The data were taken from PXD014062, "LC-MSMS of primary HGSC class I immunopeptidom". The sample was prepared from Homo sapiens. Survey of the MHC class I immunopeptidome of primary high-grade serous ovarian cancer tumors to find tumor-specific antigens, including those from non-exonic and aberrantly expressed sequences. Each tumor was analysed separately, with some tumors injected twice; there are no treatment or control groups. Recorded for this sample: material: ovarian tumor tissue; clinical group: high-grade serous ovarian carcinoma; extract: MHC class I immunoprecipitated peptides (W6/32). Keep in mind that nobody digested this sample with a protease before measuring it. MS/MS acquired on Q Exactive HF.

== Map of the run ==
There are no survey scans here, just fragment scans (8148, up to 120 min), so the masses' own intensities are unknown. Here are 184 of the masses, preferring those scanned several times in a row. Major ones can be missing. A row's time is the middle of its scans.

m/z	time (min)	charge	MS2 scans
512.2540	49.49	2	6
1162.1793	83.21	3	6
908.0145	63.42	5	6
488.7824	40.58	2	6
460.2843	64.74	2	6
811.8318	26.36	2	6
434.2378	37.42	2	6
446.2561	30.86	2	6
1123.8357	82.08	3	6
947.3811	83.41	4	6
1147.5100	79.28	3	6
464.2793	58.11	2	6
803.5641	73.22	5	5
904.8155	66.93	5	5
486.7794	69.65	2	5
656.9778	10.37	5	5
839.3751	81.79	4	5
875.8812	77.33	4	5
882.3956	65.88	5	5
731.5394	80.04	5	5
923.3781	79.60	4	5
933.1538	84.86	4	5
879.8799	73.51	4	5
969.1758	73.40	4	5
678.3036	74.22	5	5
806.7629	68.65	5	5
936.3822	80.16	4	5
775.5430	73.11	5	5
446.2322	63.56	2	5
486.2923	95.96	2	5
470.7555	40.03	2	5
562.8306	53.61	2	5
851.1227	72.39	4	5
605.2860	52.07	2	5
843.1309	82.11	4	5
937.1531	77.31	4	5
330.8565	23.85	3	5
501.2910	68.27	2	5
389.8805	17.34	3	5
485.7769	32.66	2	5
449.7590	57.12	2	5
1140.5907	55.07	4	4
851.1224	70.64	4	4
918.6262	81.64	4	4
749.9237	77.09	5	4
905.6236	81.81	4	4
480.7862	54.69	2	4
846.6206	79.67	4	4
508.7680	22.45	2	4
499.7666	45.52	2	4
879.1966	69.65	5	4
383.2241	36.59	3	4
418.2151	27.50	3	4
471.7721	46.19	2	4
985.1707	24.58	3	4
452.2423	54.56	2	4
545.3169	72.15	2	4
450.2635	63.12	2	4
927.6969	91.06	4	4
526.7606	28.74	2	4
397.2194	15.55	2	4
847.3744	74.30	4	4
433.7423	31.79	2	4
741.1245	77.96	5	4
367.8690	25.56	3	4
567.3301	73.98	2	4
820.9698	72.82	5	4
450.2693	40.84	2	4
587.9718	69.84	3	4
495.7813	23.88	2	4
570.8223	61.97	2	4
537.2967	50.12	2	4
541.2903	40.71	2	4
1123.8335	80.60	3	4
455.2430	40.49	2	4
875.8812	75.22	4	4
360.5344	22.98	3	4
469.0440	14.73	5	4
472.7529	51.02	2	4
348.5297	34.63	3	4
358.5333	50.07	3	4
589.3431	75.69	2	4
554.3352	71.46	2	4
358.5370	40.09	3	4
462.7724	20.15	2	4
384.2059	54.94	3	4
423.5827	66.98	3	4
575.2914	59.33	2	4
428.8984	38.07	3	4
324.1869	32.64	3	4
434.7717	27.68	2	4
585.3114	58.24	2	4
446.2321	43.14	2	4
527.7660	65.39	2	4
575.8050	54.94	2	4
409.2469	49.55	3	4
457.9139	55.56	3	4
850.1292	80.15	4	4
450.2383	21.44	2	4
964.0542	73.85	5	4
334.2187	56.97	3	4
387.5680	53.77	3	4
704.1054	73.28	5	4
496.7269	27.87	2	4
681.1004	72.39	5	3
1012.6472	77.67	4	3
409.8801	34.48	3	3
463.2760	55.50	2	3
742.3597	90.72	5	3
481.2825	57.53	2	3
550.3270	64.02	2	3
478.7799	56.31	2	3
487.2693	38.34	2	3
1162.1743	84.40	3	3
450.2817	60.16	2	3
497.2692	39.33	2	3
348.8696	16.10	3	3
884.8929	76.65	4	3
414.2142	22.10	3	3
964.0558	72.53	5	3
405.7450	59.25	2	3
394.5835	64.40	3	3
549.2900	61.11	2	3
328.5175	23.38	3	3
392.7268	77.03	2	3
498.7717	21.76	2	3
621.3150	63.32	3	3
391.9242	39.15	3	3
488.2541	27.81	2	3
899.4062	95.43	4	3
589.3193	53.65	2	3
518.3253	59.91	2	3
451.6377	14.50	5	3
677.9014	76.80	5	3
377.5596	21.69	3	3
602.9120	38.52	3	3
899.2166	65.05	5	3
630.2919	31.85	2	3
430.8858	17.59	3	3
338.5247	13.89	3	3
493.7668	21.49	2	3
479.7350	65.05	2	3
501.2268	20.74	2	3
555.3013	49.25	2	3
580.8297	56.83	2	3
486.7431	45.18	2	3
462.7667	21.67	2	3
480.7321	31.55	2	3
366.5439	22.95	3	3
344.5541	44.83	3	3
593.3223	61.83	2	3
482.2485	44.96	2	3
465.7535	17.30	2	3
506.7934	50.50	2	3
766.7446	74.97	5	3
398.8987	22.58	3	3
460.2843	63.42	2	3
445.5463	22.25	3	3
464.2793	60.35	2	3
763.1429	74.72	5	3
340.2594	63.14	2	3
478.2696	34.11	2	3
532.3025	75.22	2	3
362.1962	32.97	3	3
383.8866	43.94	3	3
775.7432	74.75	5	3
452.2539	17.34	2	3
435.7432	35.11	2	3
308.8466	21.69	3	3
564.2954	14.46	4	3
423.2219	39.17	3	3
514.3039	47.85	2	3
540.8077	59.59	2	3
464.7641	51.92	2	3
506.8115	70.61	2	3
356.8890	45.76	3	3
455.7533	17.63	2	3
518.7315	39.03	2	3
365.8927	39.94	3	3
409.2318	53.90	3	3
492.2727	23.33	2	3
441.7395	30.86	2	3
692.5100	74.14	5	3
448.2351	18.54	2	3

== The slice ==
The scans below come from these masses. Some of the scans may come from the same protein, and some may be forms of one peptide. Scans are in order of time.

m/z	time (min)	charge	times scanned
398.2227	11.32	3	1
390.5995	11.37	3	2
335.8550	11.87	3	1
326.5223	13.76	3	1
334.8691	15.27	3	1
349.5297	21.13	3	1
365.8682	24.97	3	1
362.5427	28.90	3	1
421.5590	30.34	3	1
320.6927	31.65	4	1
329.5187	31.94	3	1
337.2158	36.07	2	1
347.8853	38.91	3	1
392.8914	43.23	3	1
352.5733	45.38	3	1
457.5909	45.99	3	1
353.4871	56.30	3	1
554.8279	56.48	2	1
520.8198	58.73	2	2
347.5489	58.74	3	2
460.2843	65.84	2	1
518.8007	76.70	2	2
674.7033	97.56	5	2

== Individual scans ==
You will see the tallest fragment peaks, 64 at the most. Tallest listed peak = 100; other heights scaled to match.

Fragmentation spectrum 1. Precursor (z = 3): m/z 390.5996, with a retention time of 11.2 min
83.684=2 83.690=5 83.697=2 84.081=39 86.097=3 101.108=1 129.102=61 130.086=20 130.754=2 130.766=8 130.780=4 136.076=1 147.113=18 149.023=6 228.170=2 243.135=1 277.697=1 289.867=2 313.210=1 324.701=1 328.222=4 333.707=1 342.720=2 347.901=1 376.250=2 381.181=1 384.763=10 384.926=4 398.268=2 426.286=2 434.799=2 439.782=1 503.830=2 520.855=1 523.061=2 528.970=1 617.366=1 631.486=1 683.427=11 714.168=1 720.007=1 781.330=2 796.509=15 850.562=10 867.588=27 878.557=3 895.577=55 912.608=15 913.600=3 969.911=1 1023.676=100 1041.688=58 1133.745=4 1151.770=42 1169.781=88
Assignments: immonium K-NH3 = 84.081; immonium L/I = 86.097; immonium K = 101.108; y_1-H2O = 129.102; y_1-NH3 = 130.086; y_1 = 147.113; b_4²⁺ = 277.697; b_2 = 313.210; b_5-NH3²⁺ = 333.707; precursor-NH3³⁺ = 384.926; b_3 = 426.286; b_7-NH3²⁺ = 439.782; b_8-NH3²⁺ = 503.830; b_5 = 683.427; b_6 = 796.509; a_7 = 867.588; b_7-NH3 = 878.557; b_7 = 895.577; b_8 = 1023.676; precursor = 1169.781
Candidates:
- RRIKEIVKK | 99%
From: Heat shock protein HSP 90-alpha (HSP90AA1, P07900) (or a close relative)

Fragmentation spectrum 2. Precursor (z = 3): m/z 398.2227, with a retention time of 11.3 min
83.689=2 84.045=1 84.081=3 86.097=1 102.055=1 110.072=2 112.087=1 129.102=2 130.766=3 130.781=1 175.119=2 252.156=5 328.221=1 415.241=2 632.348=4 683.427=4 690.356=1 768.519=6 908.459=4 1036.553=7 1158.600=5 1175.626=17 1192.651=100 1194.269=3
Assignments: immonium E-H2O = 84.045; immonium K-NH3 = 84.081; immonium E = 102.055; immonium R-NH3 = 112.087; y_1 = 175.119; y_4²⁺ = 252.156; b_3-NH3 = 415.241; y_5 = 632.348; b_5 = 690.356; y_7 = 908.459; precursor = 1192.651
Candidates:
- KRFEEATRR | 90%
From: Unconventional myosin-If (MYO1F, O00160)

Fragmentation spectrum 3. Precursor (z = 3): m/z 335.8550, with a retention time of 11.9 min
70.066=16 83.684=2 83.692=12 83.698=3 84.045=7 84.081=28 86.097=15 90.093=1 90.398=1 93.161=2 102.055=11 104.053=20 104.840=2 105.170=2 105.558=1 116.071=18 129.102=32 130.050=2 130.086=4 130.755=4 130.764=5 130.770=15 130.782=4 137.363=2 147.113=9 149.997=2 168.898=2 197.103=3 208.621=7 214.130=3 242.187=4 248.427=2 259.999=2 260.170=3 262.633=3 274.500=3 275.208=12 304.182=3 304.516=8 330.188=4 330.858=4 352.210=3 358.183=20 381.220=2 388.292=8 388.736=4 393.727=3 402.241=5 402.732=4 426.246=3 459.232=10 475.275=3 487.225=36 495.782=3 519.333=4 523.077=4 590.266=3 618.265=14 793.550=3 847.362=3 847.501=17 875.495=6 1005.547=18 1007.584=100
Assignments: immonium E-H2O = 84.045; immonium K-NH3 = 84.081; immonium L/I = 86.097; immonium E = 102.055; immonium M = 104.053; y_1-H2O = 129.102; y_1-NH3 = 130.086; y_1 = 147.113; b_2-NH3 = 197.103; b_2 = 214.130; y_4²⁺ = 260.170; y_2 = 275.208; a_4 = 330.188; b_4 = 358.183; y_3 = 388.292; a_5 = 459.232; b_5 = 487.225; y_4 = 519.333; b_6 = 618.265; precursor = 1005.547
Candidates:
- GRSGEMIKK | 99%
From: Far upstream element-binding protein 2 (KHSRP, Q92945)

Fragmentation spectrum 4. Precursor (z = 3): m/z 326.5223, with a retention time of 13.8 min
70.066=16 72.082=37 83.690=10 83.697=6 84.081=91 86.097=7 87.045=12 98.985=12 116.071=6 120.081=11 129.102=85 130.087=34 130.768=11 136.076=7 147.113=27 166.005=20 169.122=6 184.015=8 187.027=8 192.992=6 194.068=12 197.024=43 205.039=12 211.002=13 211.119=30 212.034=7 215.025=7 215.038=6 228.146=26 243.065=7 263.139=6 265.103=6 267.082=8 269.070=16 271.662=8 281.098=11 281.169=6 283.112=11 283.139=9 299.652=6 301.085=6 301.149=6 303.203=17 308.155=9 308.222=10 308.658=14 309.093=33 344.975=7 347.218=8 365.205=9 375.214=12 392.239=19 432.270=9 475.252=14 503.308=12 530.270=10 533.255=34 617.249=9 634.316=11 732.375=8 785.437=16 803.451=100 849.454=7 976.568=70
Assignments: immonium V = 72.082; immonium K-NH3 = 84.081; immonium F = 120.081; y_1-H2O = 129.102; y_1-NH3 = 130.087; y_1 = 147.113; b_2-NH3 = 211.119; b_2 = 228.146; b_5-H2O²⁺ = 271.662; KGD internal = 301.149; y_3 = 303.203; a_3 = 347.218; b_3 = 375.214; RFK internal = 432.270; y_5 = 475.252; b_4 = 503.308; b_7 = 732.375
Candidates:
- ARFKGDGVK | 99%
From: Disabled homolog 2 (DAB2, P98082)

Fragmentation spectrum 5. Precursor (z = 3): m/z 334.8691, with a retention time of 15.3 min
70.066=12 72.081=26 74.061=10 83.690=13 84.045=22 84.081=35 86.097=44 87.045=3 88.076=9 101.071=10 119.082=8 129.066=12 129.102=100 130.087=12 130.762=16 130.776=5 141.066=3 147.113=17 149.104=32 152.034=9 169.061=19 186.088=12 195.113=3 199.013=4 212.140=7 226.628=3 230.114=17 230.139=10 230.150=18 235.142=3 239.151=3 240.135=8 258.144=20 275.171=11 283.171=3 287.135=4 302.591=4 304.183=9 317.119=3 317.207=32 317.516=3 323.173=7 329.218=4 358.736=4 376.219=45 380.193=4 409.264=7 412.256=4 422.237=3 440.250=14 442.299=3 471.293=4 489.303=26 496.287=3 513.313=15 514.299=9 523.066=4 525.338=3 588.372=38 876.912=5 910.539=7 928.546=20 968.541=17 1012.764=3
Assignments: immonium V = 72.081; y_1²⁺ = 74.061; immonium Q-NH3 = 84.045; immonium K-NH3 = 84.081; immonium L/I = 86.097; immonium Q = 101.071; y_1-H2O = 129.102; y_1-NH3 = 130.087; y_1 = 147.113; b_2-NH3 = 169.061; b_2 = 186.088; y_2-NH3 = 258.144; y_2 = 275.171; b_3 = 287.135; TKV internal = 329.218; y_6²⁺ = 358.736; y_3 = 376.219; y_7²⁺ = 409.264; TKVL internal = 442.299; y_4-H2O = 471.293; y_4 = 489.303; b_5-H2O = 496.287; b_5 = 514.299; y_5 = 588.372; y_8-NH3 = 928.546
Candidates:
- GQTKVLTQK | 99%
From: Thioredoxin-interacting protein (TXNIP, Q9H3M7)

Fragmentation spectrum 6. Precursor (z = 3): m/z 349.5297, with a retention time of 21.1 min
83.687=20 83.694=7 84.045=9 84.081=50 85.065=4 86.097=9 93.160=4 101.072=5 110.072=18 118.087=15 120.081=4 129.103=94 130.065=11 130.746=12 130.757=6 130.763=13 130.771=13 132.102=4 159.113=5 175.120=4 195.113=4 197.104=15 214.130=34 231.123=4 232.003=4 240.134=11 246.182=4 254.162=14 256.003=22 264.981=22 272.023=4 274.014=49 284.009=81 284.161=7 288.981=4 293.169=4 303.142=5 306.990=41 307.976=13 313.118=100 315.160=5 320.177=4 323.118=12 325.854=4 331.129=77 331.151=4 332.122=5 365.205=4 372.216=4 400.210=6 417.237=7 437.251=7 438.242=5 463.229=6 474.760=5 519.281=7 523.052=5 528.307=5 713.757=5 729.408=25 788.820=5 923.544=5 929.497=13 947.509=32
Assignments: immonium E-H2O = 84.045; immonium K-NH3 = 84.081; y_1 = 118.087; b_2-NH3 = 197.104; b_2 = 214.130; y_2 = 246.182; b_5-H2O²⁺ = 284.161; b_5²⁺ = 293.169; a_3 = 372.216; b_3 = 400.210; y_7²⁺ = 417.237; y_5 = 519.281; b_4 = 528.307; b_8 = 929.497
Candidates:
- GRWKGSEKV | 90%
From: Peroxisomal carnitine O-octanoyltransferase (CROT, Q9UKG9)

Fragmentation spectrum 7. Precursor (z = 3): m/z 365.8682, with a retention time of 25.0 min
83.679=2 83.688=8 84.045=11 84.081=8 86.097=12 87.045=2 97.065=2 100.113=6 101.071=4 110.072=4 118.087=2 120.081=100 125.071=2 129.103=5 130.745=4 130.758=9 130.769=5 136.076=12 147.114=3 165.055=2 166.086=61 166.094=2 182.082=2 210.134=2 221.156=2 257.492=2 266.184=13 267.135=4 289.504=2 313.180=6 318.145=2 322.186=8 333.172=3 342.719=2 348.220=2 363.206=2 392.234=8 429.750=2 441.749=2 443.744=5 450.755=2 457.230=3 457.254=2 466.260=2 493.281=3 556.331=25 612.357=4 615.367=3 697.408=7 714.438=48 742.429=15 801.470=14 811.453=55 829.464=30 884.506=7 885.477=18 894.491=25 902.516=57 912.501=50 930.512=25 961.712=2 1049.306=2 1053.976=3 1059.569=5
Assignments: immonium K-NH3 = 84.081; immonium F = 120.081; y_1 = 166.086; b_3²⁺ = 221.156; y_2 = 267.135; b_5-H2O²⁺ = 313.180; b_5²⁺ = 322.186; b_6-NH3²⁺ = 363.206; b_4 = 556.331; a_6 = 714.438; b_6 = 742.429; a_7 = 801.470; b_7-H2O = 811.453; b_7 = 829.464; a_8 = 902.516; b_8-H2O = 912.501; b_8 = 930.512
Candidates:
- RRKDSVSTF | 99%
From: GATOR2 complex protein WDR24 (WDR24, Q96S15)

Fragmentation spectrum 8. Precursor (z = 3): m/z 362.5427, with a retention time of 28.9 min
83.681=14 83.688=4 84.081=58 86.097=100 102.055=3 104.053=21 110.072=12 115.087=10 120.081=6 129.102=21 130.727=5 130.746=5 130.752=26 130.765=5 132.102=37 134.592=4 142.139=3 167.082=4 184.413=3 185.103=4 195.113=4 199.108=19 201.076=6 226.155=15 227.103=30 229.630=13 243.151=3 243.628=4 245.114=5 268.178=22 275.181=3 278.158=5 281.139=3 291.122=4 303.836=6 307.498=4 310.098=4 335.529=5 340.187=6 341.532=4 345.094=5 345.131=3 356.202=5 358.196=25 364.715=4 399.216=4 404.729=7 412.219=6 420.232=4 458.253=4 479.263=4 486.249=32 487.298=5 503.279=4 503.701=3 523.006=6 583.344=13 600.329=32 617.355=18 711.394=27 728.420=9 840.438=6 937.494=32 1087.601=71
Assignments: immonium K-NH3 = 84.081; immonium L/I = 86.097; immonium E = 102.055; immonium M = 104.053; y_1 = 132.102; b_2-NH3²⁺ = 134.592; PE-CO internal = 199.108; PK internal = 226.155; PE internal = 227.103; b_4-NH3²⁺ = 243.628; b_2-NH3 = 268.178; y_3-H2O = 340.187; b_6-NH3²⁺ = 356.202; y_3 = 358.196; b_6²⁺ = 364.715; b_3-NH3 = 399.216; b_7-NH3²⁺ = 404.729; y_8²⁺ = 479.263; b_4-NH3 = 486.249; b_4 = 503.279; y_5 = 583.344; b_5 = 600.329; b_6-NH3 = 711.394; b_6 = 728.420; b_8-NH3 = 937.494
Candidates:
- KRMSPKPEL | 99%
From: Centrin-2 (CETN2, P41208)

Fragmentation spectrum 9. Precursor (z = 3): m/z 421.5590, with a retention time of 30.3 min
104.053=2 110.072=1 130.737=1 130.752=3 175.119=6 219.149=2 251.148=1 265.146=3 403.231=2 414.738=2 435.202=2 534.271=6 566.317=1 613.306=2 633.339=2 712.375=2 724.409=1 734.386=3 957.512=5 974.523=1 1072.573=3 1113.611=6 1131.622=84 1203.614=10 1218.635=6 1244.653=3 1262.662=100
Assignments: immonium M = 104.053; b_4²⁺ = 265.146; b_7²⁺ = 414.738; y_3 = 435.202; y_4 = 534.271; b_5-NH3 = 613.306; y_5 = 633.339; b_6-NH3 = 712.375; y_6 = 734.386; b_8 = 957.512; b_9 = 1113.611; precursor = 1262.662
Candidates:
- RRSETVVERM | 90%
From: Plexin-B2 (PLXNB2, O15031)

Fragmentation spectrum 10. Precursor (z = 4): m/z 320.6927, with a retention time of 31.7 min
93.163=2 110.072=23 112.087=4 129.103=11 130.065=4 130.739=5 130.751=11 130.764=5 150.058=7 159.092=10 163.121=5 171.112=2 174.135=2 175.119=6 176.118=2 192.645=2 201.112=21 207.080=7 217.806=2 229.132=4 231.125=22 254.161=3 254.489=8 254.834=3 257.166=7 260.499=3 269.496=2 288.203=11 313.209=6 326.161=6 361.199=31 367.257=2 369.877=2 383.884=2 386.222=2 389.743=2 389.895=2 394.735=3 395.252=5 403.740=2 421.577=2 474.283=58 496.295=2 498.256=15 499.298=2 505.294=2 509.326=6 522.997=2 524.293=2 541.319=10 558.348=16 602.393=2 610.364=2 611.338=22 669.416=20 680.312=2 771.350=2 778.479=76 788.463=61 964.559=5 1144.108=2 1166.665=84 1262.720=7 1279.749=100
Assignments: immonium H = 110.072; immonium R-NH3 = 112.087; immonium W = 159.092; y_3-NH3²⁺ = 229.132; b_6³⁺ = 269.496; y_2 = 288.203; b_2 = 313.209; b_6-H2O²⁺ = 394.735; b_3-NH3 = 395.252; b_6²⁺ = 403.740; y_3 = 474.283; b_4-NH3 = 524.293; b_4 = 541.319; y_4 = 611.338; b_5 = 669.416; b_6-H2O = 788.463; precursor = 1279.749
Candidates:
- RRVEKHWRL | 99%
From: Eukaryotic translation initiation factor 2 subunit 3 (EIF2S3, P41091) (or a close relative)

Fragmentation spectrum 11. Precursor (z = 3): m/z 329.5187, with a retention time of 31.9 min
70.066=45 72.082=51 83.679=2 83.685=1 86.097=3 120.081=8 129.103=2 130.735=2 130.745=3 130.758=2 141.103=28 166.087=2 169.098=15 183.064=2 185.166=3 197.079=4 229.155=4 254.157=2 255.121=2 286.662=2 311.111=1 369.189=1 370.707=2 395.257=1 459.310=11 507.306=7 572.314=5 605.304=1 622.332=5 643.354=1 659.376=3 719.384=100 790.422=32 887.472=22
Assignments: immonium P = 70.066; immonium V = 72.082; immonium F = 120.081; PA-CO internal = 141.103; y_1 = 166.087; PA internal = 169.098; y_4²⁺ = 254.157; PDR internal = 369.189; y_4 = 507.306; y_5-NH3 = 605.304; y_5 = 622.332; y_6 = 719.384; y_7 = 790.422; y_8 = 887.472
Candidates:
- VPAPDRKGF | 99%
From: Protein-arginine deiminase type-4 (PADI4, Q9UM07)

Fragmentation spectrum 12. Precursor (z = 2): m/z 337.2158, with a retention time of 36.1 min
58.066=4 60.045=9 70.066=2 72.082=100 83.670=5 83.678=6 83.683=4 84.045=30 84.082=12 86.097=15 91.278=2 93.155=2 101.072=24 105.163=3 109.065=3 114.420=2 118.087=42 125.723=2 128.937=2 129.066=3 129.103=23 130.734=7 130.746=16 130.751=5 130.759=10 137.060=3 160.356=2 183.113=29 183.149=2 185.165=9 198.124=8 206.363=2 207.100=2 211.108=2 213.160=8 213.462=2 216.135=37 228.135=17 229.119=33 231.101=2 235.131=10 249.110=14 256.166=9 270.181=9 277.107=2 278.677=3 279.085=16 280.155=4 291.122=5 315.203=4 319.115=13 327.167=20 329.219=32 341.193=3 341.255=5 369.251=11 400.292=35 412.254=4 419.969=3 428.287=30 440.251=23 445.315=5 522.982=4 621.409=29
Assignments: no ion series assigned
Candidates: not identified

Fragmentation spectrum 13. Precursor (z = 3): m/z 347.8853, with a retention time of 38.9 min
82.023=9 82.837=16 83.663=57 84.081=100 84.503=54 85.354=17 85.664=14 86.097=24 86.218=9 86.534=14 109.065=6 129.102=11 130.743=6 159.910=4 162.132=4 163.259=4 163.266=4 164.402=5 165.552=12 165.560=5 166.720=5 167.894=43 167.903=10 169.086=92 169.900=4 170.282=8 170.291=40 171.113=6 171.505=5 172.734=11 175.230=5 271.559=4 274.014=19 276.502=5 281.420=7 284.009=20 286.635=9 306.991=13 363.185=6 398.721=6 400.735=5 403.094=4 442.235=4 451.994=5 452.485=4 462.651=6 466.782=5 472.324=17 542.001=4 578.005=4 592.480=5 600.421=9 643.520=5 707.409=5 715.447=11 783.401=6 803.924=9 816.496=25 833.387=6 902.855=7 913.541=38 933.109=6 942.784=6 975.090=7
Assignments: immonium K-NH3 = 84.081; immonium L/I = 86.097; b_4 = 442.235; y_4 = 472.324; y_5 = 600.421; y_6 = 715.447; y_7 = 816.496; y_8 = 913.541
Candidates:
- KPTDKLRAL | 90%
From: Pyridoxal-dependent decarboxylase domain-containing protein 1 (PDXDC1, Q6P996) (or a close relative)

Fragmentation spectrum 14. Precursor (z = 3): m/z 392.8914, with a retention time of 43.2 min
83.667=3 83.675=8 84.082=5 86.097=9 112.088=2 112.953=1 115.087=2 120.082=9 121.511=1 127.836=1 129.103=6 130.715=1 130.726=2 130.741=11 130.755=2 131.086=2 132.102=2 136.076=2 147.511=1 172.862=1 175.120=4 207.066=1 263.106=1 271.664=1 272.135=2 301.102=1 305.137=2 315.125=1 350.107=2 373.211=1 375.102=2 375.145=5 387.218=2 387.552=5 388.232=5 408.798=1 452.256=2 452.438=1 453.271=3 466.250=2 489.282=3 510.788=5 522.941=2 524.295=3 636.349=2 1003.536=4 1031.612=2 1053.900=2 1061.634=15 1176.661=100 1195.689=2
Assignments: immonium L/I = 86.097; immonium R-NH3 = 112.088; immonium F = 120.082; y_1 = 175.120; b_2 = 272.135; precursor-NH3³⁺ = 387.218; y_3 = 388.232; y_7²⁺ = 453.271; y_4 = 489.282; b_4-NH3 = 524.295; y_5 = 636.349; y_8 = 1061.634; precursor = 1176.661
Candidates:
- DRIRFTVNR | 99%
From: BTB/POZ domain-containing protein 1 (BTBD1, Q9H0C5)

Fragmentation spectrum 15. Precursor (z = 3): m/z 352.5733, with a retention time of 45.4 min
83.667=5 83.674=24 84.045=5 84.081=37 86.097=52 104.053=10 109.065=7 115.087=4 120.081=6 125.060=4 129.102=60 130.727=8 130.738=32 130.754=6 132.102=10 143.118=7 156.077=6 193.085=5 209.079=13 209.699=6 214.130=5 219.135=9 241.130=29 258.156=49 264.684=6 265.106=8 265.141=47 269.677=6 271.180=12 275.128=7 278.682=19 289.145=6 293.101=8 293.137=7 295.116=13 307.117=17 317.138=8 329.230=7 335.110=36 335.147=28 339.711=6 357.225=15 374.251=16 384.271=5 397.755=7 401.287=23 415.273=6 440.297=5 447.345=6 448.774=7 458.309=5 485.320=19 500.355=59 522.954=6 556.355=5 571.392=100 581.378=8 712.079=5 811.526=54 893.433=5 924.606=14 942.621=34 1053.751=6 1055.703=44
Assignments: immonium K-NH3 = 84.081; immonium L/I = 86.097; y_1 = 132.102; b_2-NH3 = 241.130; b_2 = 258.156; b_5-H2O²⁺ = 269.677; b_5²⁺ = 278.682; a_3 = 329.230; b_3 = 357.225; RVK internal = 384.271; b_7-NH3²⁺ = 397.755; y_3 = 401.287; AVRI internal = 440.297; b_4 = 485.320; y_4 = 500.355; b_5 = 556.355; y_5 = 571.392; b_7 = 811.526; b_8 = 924.606; precursor = 1055.703
Candidates:
- TRVKAVRIL | 99%
From: Thioredoxin-interacting protein (TXNIP, Q9H3M7)

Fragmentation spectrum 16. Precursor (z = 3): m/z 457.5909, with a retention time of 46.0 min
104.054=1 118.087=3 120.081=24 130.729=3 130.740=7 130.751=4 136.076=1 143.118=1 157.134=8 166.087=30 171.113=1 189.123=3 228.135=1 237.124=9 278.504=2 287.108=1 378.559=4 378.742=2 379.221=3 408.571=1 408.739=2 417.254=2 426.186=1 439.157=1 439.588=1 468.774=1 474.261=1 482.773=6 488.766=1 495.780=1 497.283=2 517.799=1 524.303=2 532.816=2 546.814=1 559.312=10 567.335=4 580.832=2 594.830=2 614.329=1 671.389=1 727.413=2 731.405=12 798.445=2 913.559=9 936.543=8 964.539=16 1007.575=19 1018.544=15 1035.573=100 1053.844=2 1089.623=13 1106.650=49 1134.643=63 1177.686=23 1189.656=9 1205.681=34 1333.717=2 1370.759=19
Assignments: immonium M = 104.054; immonium F = 120.081; AV-CO internal = 143.118; y_1 = 166.087; AV internal = 171.113; y_2 = 237.124; b_6-NH3²⁺ = 408.739; b_6²⁺ = 417.254; b_7-NH3²⁺ = 474.261; b_7²⁺ = 482.773; b_9-NH3²⁺ = 559.312; b_10-NH3²⁺ = 594.830; a_7 = 936.543; b_7 = 964.539; a_8 = 1007.575; b_8-NH3 = 1018.544; b_8 = 1035.573; a_9 = 1106.650; b_9 = 1134.643; a_10 = 1177.686; b_10 = 1205.681; precursor = 1370.759
Candidates:
- RRLRNHMAVAF | 99%
From: Cytochrome c oxidase subunit 6C (COX6C, P09669)

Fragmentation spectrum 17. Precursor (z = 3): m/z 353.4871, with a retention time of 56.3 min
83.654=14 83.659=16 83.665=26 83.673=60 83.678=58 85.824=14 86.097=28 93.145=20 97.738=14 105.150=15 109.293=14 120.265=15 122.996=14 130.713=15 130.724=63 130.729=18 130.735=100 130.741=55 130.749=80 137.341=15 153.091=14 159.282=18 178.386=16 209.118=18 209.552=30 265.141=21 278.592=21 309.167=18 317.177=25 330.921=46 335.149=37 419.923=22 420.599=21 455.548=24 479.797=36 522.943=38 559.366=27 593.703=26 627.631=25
Assignments: no ion series assigned
Candidates: unknown

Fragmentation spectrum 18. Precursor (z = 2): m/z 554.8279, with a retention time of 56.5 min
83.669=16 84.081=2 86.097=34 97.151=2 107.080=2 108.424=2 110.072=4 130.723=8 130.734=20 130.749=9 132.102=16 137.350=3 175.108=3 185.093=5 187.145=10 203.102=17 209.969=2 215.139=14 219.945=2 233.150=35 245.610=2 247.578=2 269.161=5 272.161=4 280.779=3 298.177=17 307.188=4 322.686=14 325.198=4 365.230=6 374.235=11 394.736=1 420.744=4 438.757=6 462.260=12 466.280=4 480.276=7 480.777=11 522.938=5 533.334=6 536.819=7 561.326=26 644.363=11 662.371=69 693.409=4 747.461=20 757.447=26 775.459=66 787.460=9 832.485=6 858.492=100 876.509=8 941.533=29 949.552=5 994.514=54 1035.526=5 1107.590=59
Assignments: immonium L/I = 86.097; immonium H = 110.072; y_1 = 132.102; TT-CO internal = 175.108; TT-H2O internal = 185.093; TT internal = 203.102; y_2-H2O = 215.139; y_2 = 233.150; b_5-H2O²⁺ = 272.161; b_3-H2O = 307.188; b_6-H2O²⁺ = 322.686; b_3 = 325.198; b_8²⁺ = 438.757; b_4 = 462.260; b_9-H2O²⁺ = 480.276; a_5 = 533.334; b_5 = 561.326; b_6-H2O = 644.363; b_6 = 662.371; a_7 = 747.461; b_7-H2O = 757.447; b_7 = 775.459; b_8-H2O = 858.492; b_8 = 876.509
Candidates:
- APRHVTLTTL | 99%
From: Sialoadhesin (SIGLEC1, Q9BZZ2)

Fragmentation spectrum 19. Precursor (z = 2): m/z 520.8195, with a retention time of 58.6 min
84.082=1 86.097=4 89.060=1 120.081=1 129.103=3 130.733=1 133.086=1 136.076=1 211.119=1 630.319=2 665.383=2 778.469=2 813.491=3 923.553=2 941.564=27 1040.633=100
Assignments: immonium L/I = 86.097; b_2-NH3 = 211.119; b_6-NH3 = 665.383; b_7-NH3 = 778.469; y_7 = 813.491; b_8 = 923.553; precursor = 1040.633
Candidates:
- ARNALRLQV | 90%
From: Sialoadhesin (SIGLEC1, Q9BZZ2)

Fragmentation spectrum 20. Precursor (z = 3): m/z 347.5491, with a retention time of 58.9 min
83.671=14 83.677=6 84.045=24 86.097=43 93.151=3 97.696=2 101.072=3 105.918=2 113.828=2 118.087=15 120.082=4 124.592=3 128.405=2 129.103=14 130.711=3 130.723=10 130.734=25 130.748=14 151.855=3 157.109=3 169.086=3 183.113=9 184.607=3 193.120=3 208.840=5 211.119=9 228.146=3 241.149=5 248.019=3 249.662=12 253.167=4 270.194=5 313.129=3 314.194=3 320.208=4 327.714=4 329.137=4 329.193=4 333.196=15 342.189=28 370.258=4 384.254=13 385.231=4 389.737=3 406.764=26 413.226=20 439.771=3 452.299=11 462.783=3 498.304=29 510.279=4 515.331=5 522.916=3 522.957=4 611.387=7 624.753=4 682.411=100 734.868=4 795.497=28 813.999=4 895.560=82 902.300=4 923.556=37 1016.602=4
Assignments: immonium Q-NH3 = 84.045; immonium L/I = 86.097; immonium Q = 101.072; y_1 = 118.087; b_2-NH3 = 211.119; b_2 = 228.146; LR internal = 270.194; a_3 = 314.194; b_6-NH3²⁺ = 333.196; b_3 = 342.189; a_4 = 385.231; b_7-NH3²⁺ = 389.737; b_4 = 413.226; y_4-NH3 = 498.304; y_4 = 515.331; y_5-NH3 = 611.387; b_6 = 682.411; b_7 = 795.497; a_8 = 895.560; b_8 = 923.556
Candidates:
- ARNALRLQV | 99%
From: Sialoadhesin (SIGLEC1, Q9BZZ2)

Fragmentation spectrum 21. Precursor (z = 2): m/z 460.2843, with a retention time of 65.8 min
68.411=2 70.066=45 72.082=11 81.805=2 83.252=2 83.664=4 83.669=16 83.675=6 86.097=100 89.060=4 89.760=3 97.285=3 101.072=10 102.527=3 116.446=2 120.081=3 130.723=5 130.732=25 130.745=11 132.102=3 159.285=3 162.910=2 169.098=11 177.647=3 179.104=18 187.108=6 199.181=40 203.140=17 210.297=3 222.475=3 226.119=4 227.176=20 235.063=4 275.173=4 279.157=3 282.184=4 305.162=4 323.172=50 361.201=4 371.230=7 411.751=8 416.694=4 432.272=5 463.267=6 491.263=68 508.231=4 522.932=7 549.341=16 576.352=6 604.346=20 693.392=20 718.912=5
Assignments: immonium P = 70.066; immonium L/I = 86.097; a_1 = 101.072; y_1 = 132.102; y_2 = 203.140; b_2 = 226.119; LPA internal = 282.184; b_3-H2O = 305.162; b_3 = 323.172; y_4 = 371.230; b_5 = 549.341
Candidates:
- QPPLLPAAL | 60%
- none of these | 40%
From: Leucine-rich repeat and WD repeat-containing protein 1 (LRWD1, Q9UFC0), if the peptide is right

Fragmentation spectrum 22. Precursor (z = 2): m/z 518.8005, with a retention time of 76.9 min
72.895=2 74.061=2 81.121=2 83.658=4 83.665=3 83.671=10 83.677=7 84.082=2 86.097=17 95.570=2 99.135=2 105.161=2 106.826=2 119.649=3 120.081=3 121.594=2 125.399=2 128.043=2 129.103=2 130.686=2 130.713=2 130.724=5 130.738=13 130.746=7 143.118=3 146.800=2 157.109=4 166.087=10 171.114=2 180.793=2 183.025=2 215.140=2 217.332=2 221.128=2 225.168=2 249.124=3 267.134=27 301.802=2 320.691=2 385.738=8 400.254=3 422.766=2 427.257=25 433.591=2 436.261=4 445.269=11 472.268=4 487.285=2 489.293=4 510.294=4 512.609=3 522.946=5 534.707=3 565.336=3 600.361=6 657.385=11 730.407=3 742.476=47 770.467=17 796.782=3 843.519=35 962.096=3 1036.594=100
Assignments: immonium T = 74.061; immonium K-NH3 = 84.082; immonium L/I = 86.097; immonium F = 120.081; y_1 = 166.087; y_2-H2O = 249.124; y_2 = 267.134; b_7²⁺ = 385.738; KGLT internal = 400.254; b_8-H2O²⁺ = 427.257; b_8²⁺ = 436.261; b_4 = 472.268; precursor-NH3²⁺ = 510.294; y_5 = 565.336; b_5 = 600.361; b_6 = 657.385; a_7 = 742.476; b_7 = 770.467; precursor = 1036.594
Candidates:
- RPAFKGLTF | 99%
From: F-box only protein 32 (FBXO32, Q969P5)

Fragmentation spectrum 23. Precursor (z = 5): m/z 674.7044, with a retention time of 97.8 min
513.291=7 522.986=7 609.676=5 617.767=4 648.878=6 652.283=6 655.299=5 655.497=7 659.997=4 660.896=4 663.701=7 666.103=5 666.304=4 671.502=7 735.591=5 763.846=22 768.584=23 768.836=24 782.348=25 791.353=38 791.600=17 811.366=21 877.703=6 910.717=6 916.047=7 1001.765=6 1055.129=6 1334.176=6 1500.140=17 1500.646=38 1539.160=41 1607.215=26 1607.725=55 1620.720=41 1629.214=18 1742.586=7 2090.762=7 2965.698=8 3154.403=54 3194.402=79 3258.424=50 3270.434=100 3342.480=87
Assignments: no ion series assigned
Candidates: no peptide assigned

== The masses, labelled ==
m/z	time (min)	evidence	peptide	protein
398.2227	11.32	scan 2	KRFEEATRR	MYO1F
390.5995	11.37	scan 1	RRIKEIVKK	HSP90AA1 (or a close relative)
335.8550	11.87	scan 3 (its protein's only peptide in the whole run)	GRSGEMIKK	KHSRP (rests on one peptide)
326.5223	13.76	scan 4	ARFKGDGVK	DAB2
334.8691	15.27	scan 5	GQTKVLTQK	TXNIP
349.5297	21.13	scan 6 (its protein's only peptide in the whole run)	GRWKGSEKV	CROT (rests on one peptide)
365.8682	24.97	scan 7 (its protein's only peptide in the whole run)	RRKDSVSTF	WDR24 (rests on one peptide)
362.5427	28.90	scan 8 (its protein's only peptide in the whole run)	KRMSPKPEL	CETN2 (rests on one peptide)
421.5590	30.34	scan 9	RRSETVVERM	PLXNB2
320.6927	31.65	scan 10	RRVEKHWRL	EIF2S3 (or a close relative)
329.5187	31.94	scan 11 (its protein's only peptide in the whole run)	VPAPDRKGF	PADI4 (rests on one peptide)
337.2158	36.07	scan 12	not assigned	-
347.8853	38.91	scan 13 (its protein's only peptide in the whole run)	KPTDKLRAL	PDXDC1 (or a close relative) (rests on one peptide)
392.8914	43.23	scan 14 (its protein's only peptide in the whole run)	DRIRFTVNR	BTBD1 (rests on one peptide)
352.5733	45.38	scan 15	TRVKAVRIL	TXNIP
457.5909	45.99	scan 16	RRLRNHMAVAF	COX6C
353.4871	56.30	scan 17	not assigned	-
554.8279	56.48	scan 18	APRHVTLTTL	SIGLEC1
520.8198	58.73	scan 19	ARNALRLQV	SIGLEC1
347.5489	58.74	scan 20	ARNALRLQV	SIGLEC1
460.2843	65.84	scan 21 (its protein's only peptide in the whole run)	QPPLLPAAL (uncertain)	LRWD1, if the peptide is right (rests on one peptide)
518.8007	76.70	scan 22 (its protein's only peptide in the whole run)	RPAFKGLTF	FBXO32 (rests on one peptide)
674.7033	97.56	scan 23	not assigned	-

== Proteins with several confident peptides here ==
- Scans 5 and 15: 2 peptides of Thioredoxin-interacting protein (TXNIP, Q9H3M7). These scans cover residues 39-47 and 225-233 of its 391 residues.
- Scans 18, 19 and 20: 2 peptides of Sialoadhesin (SIGLEC1, Q9BZZ2). These scans cover residues 983-992 and 1405-1413 of its 1709 residues.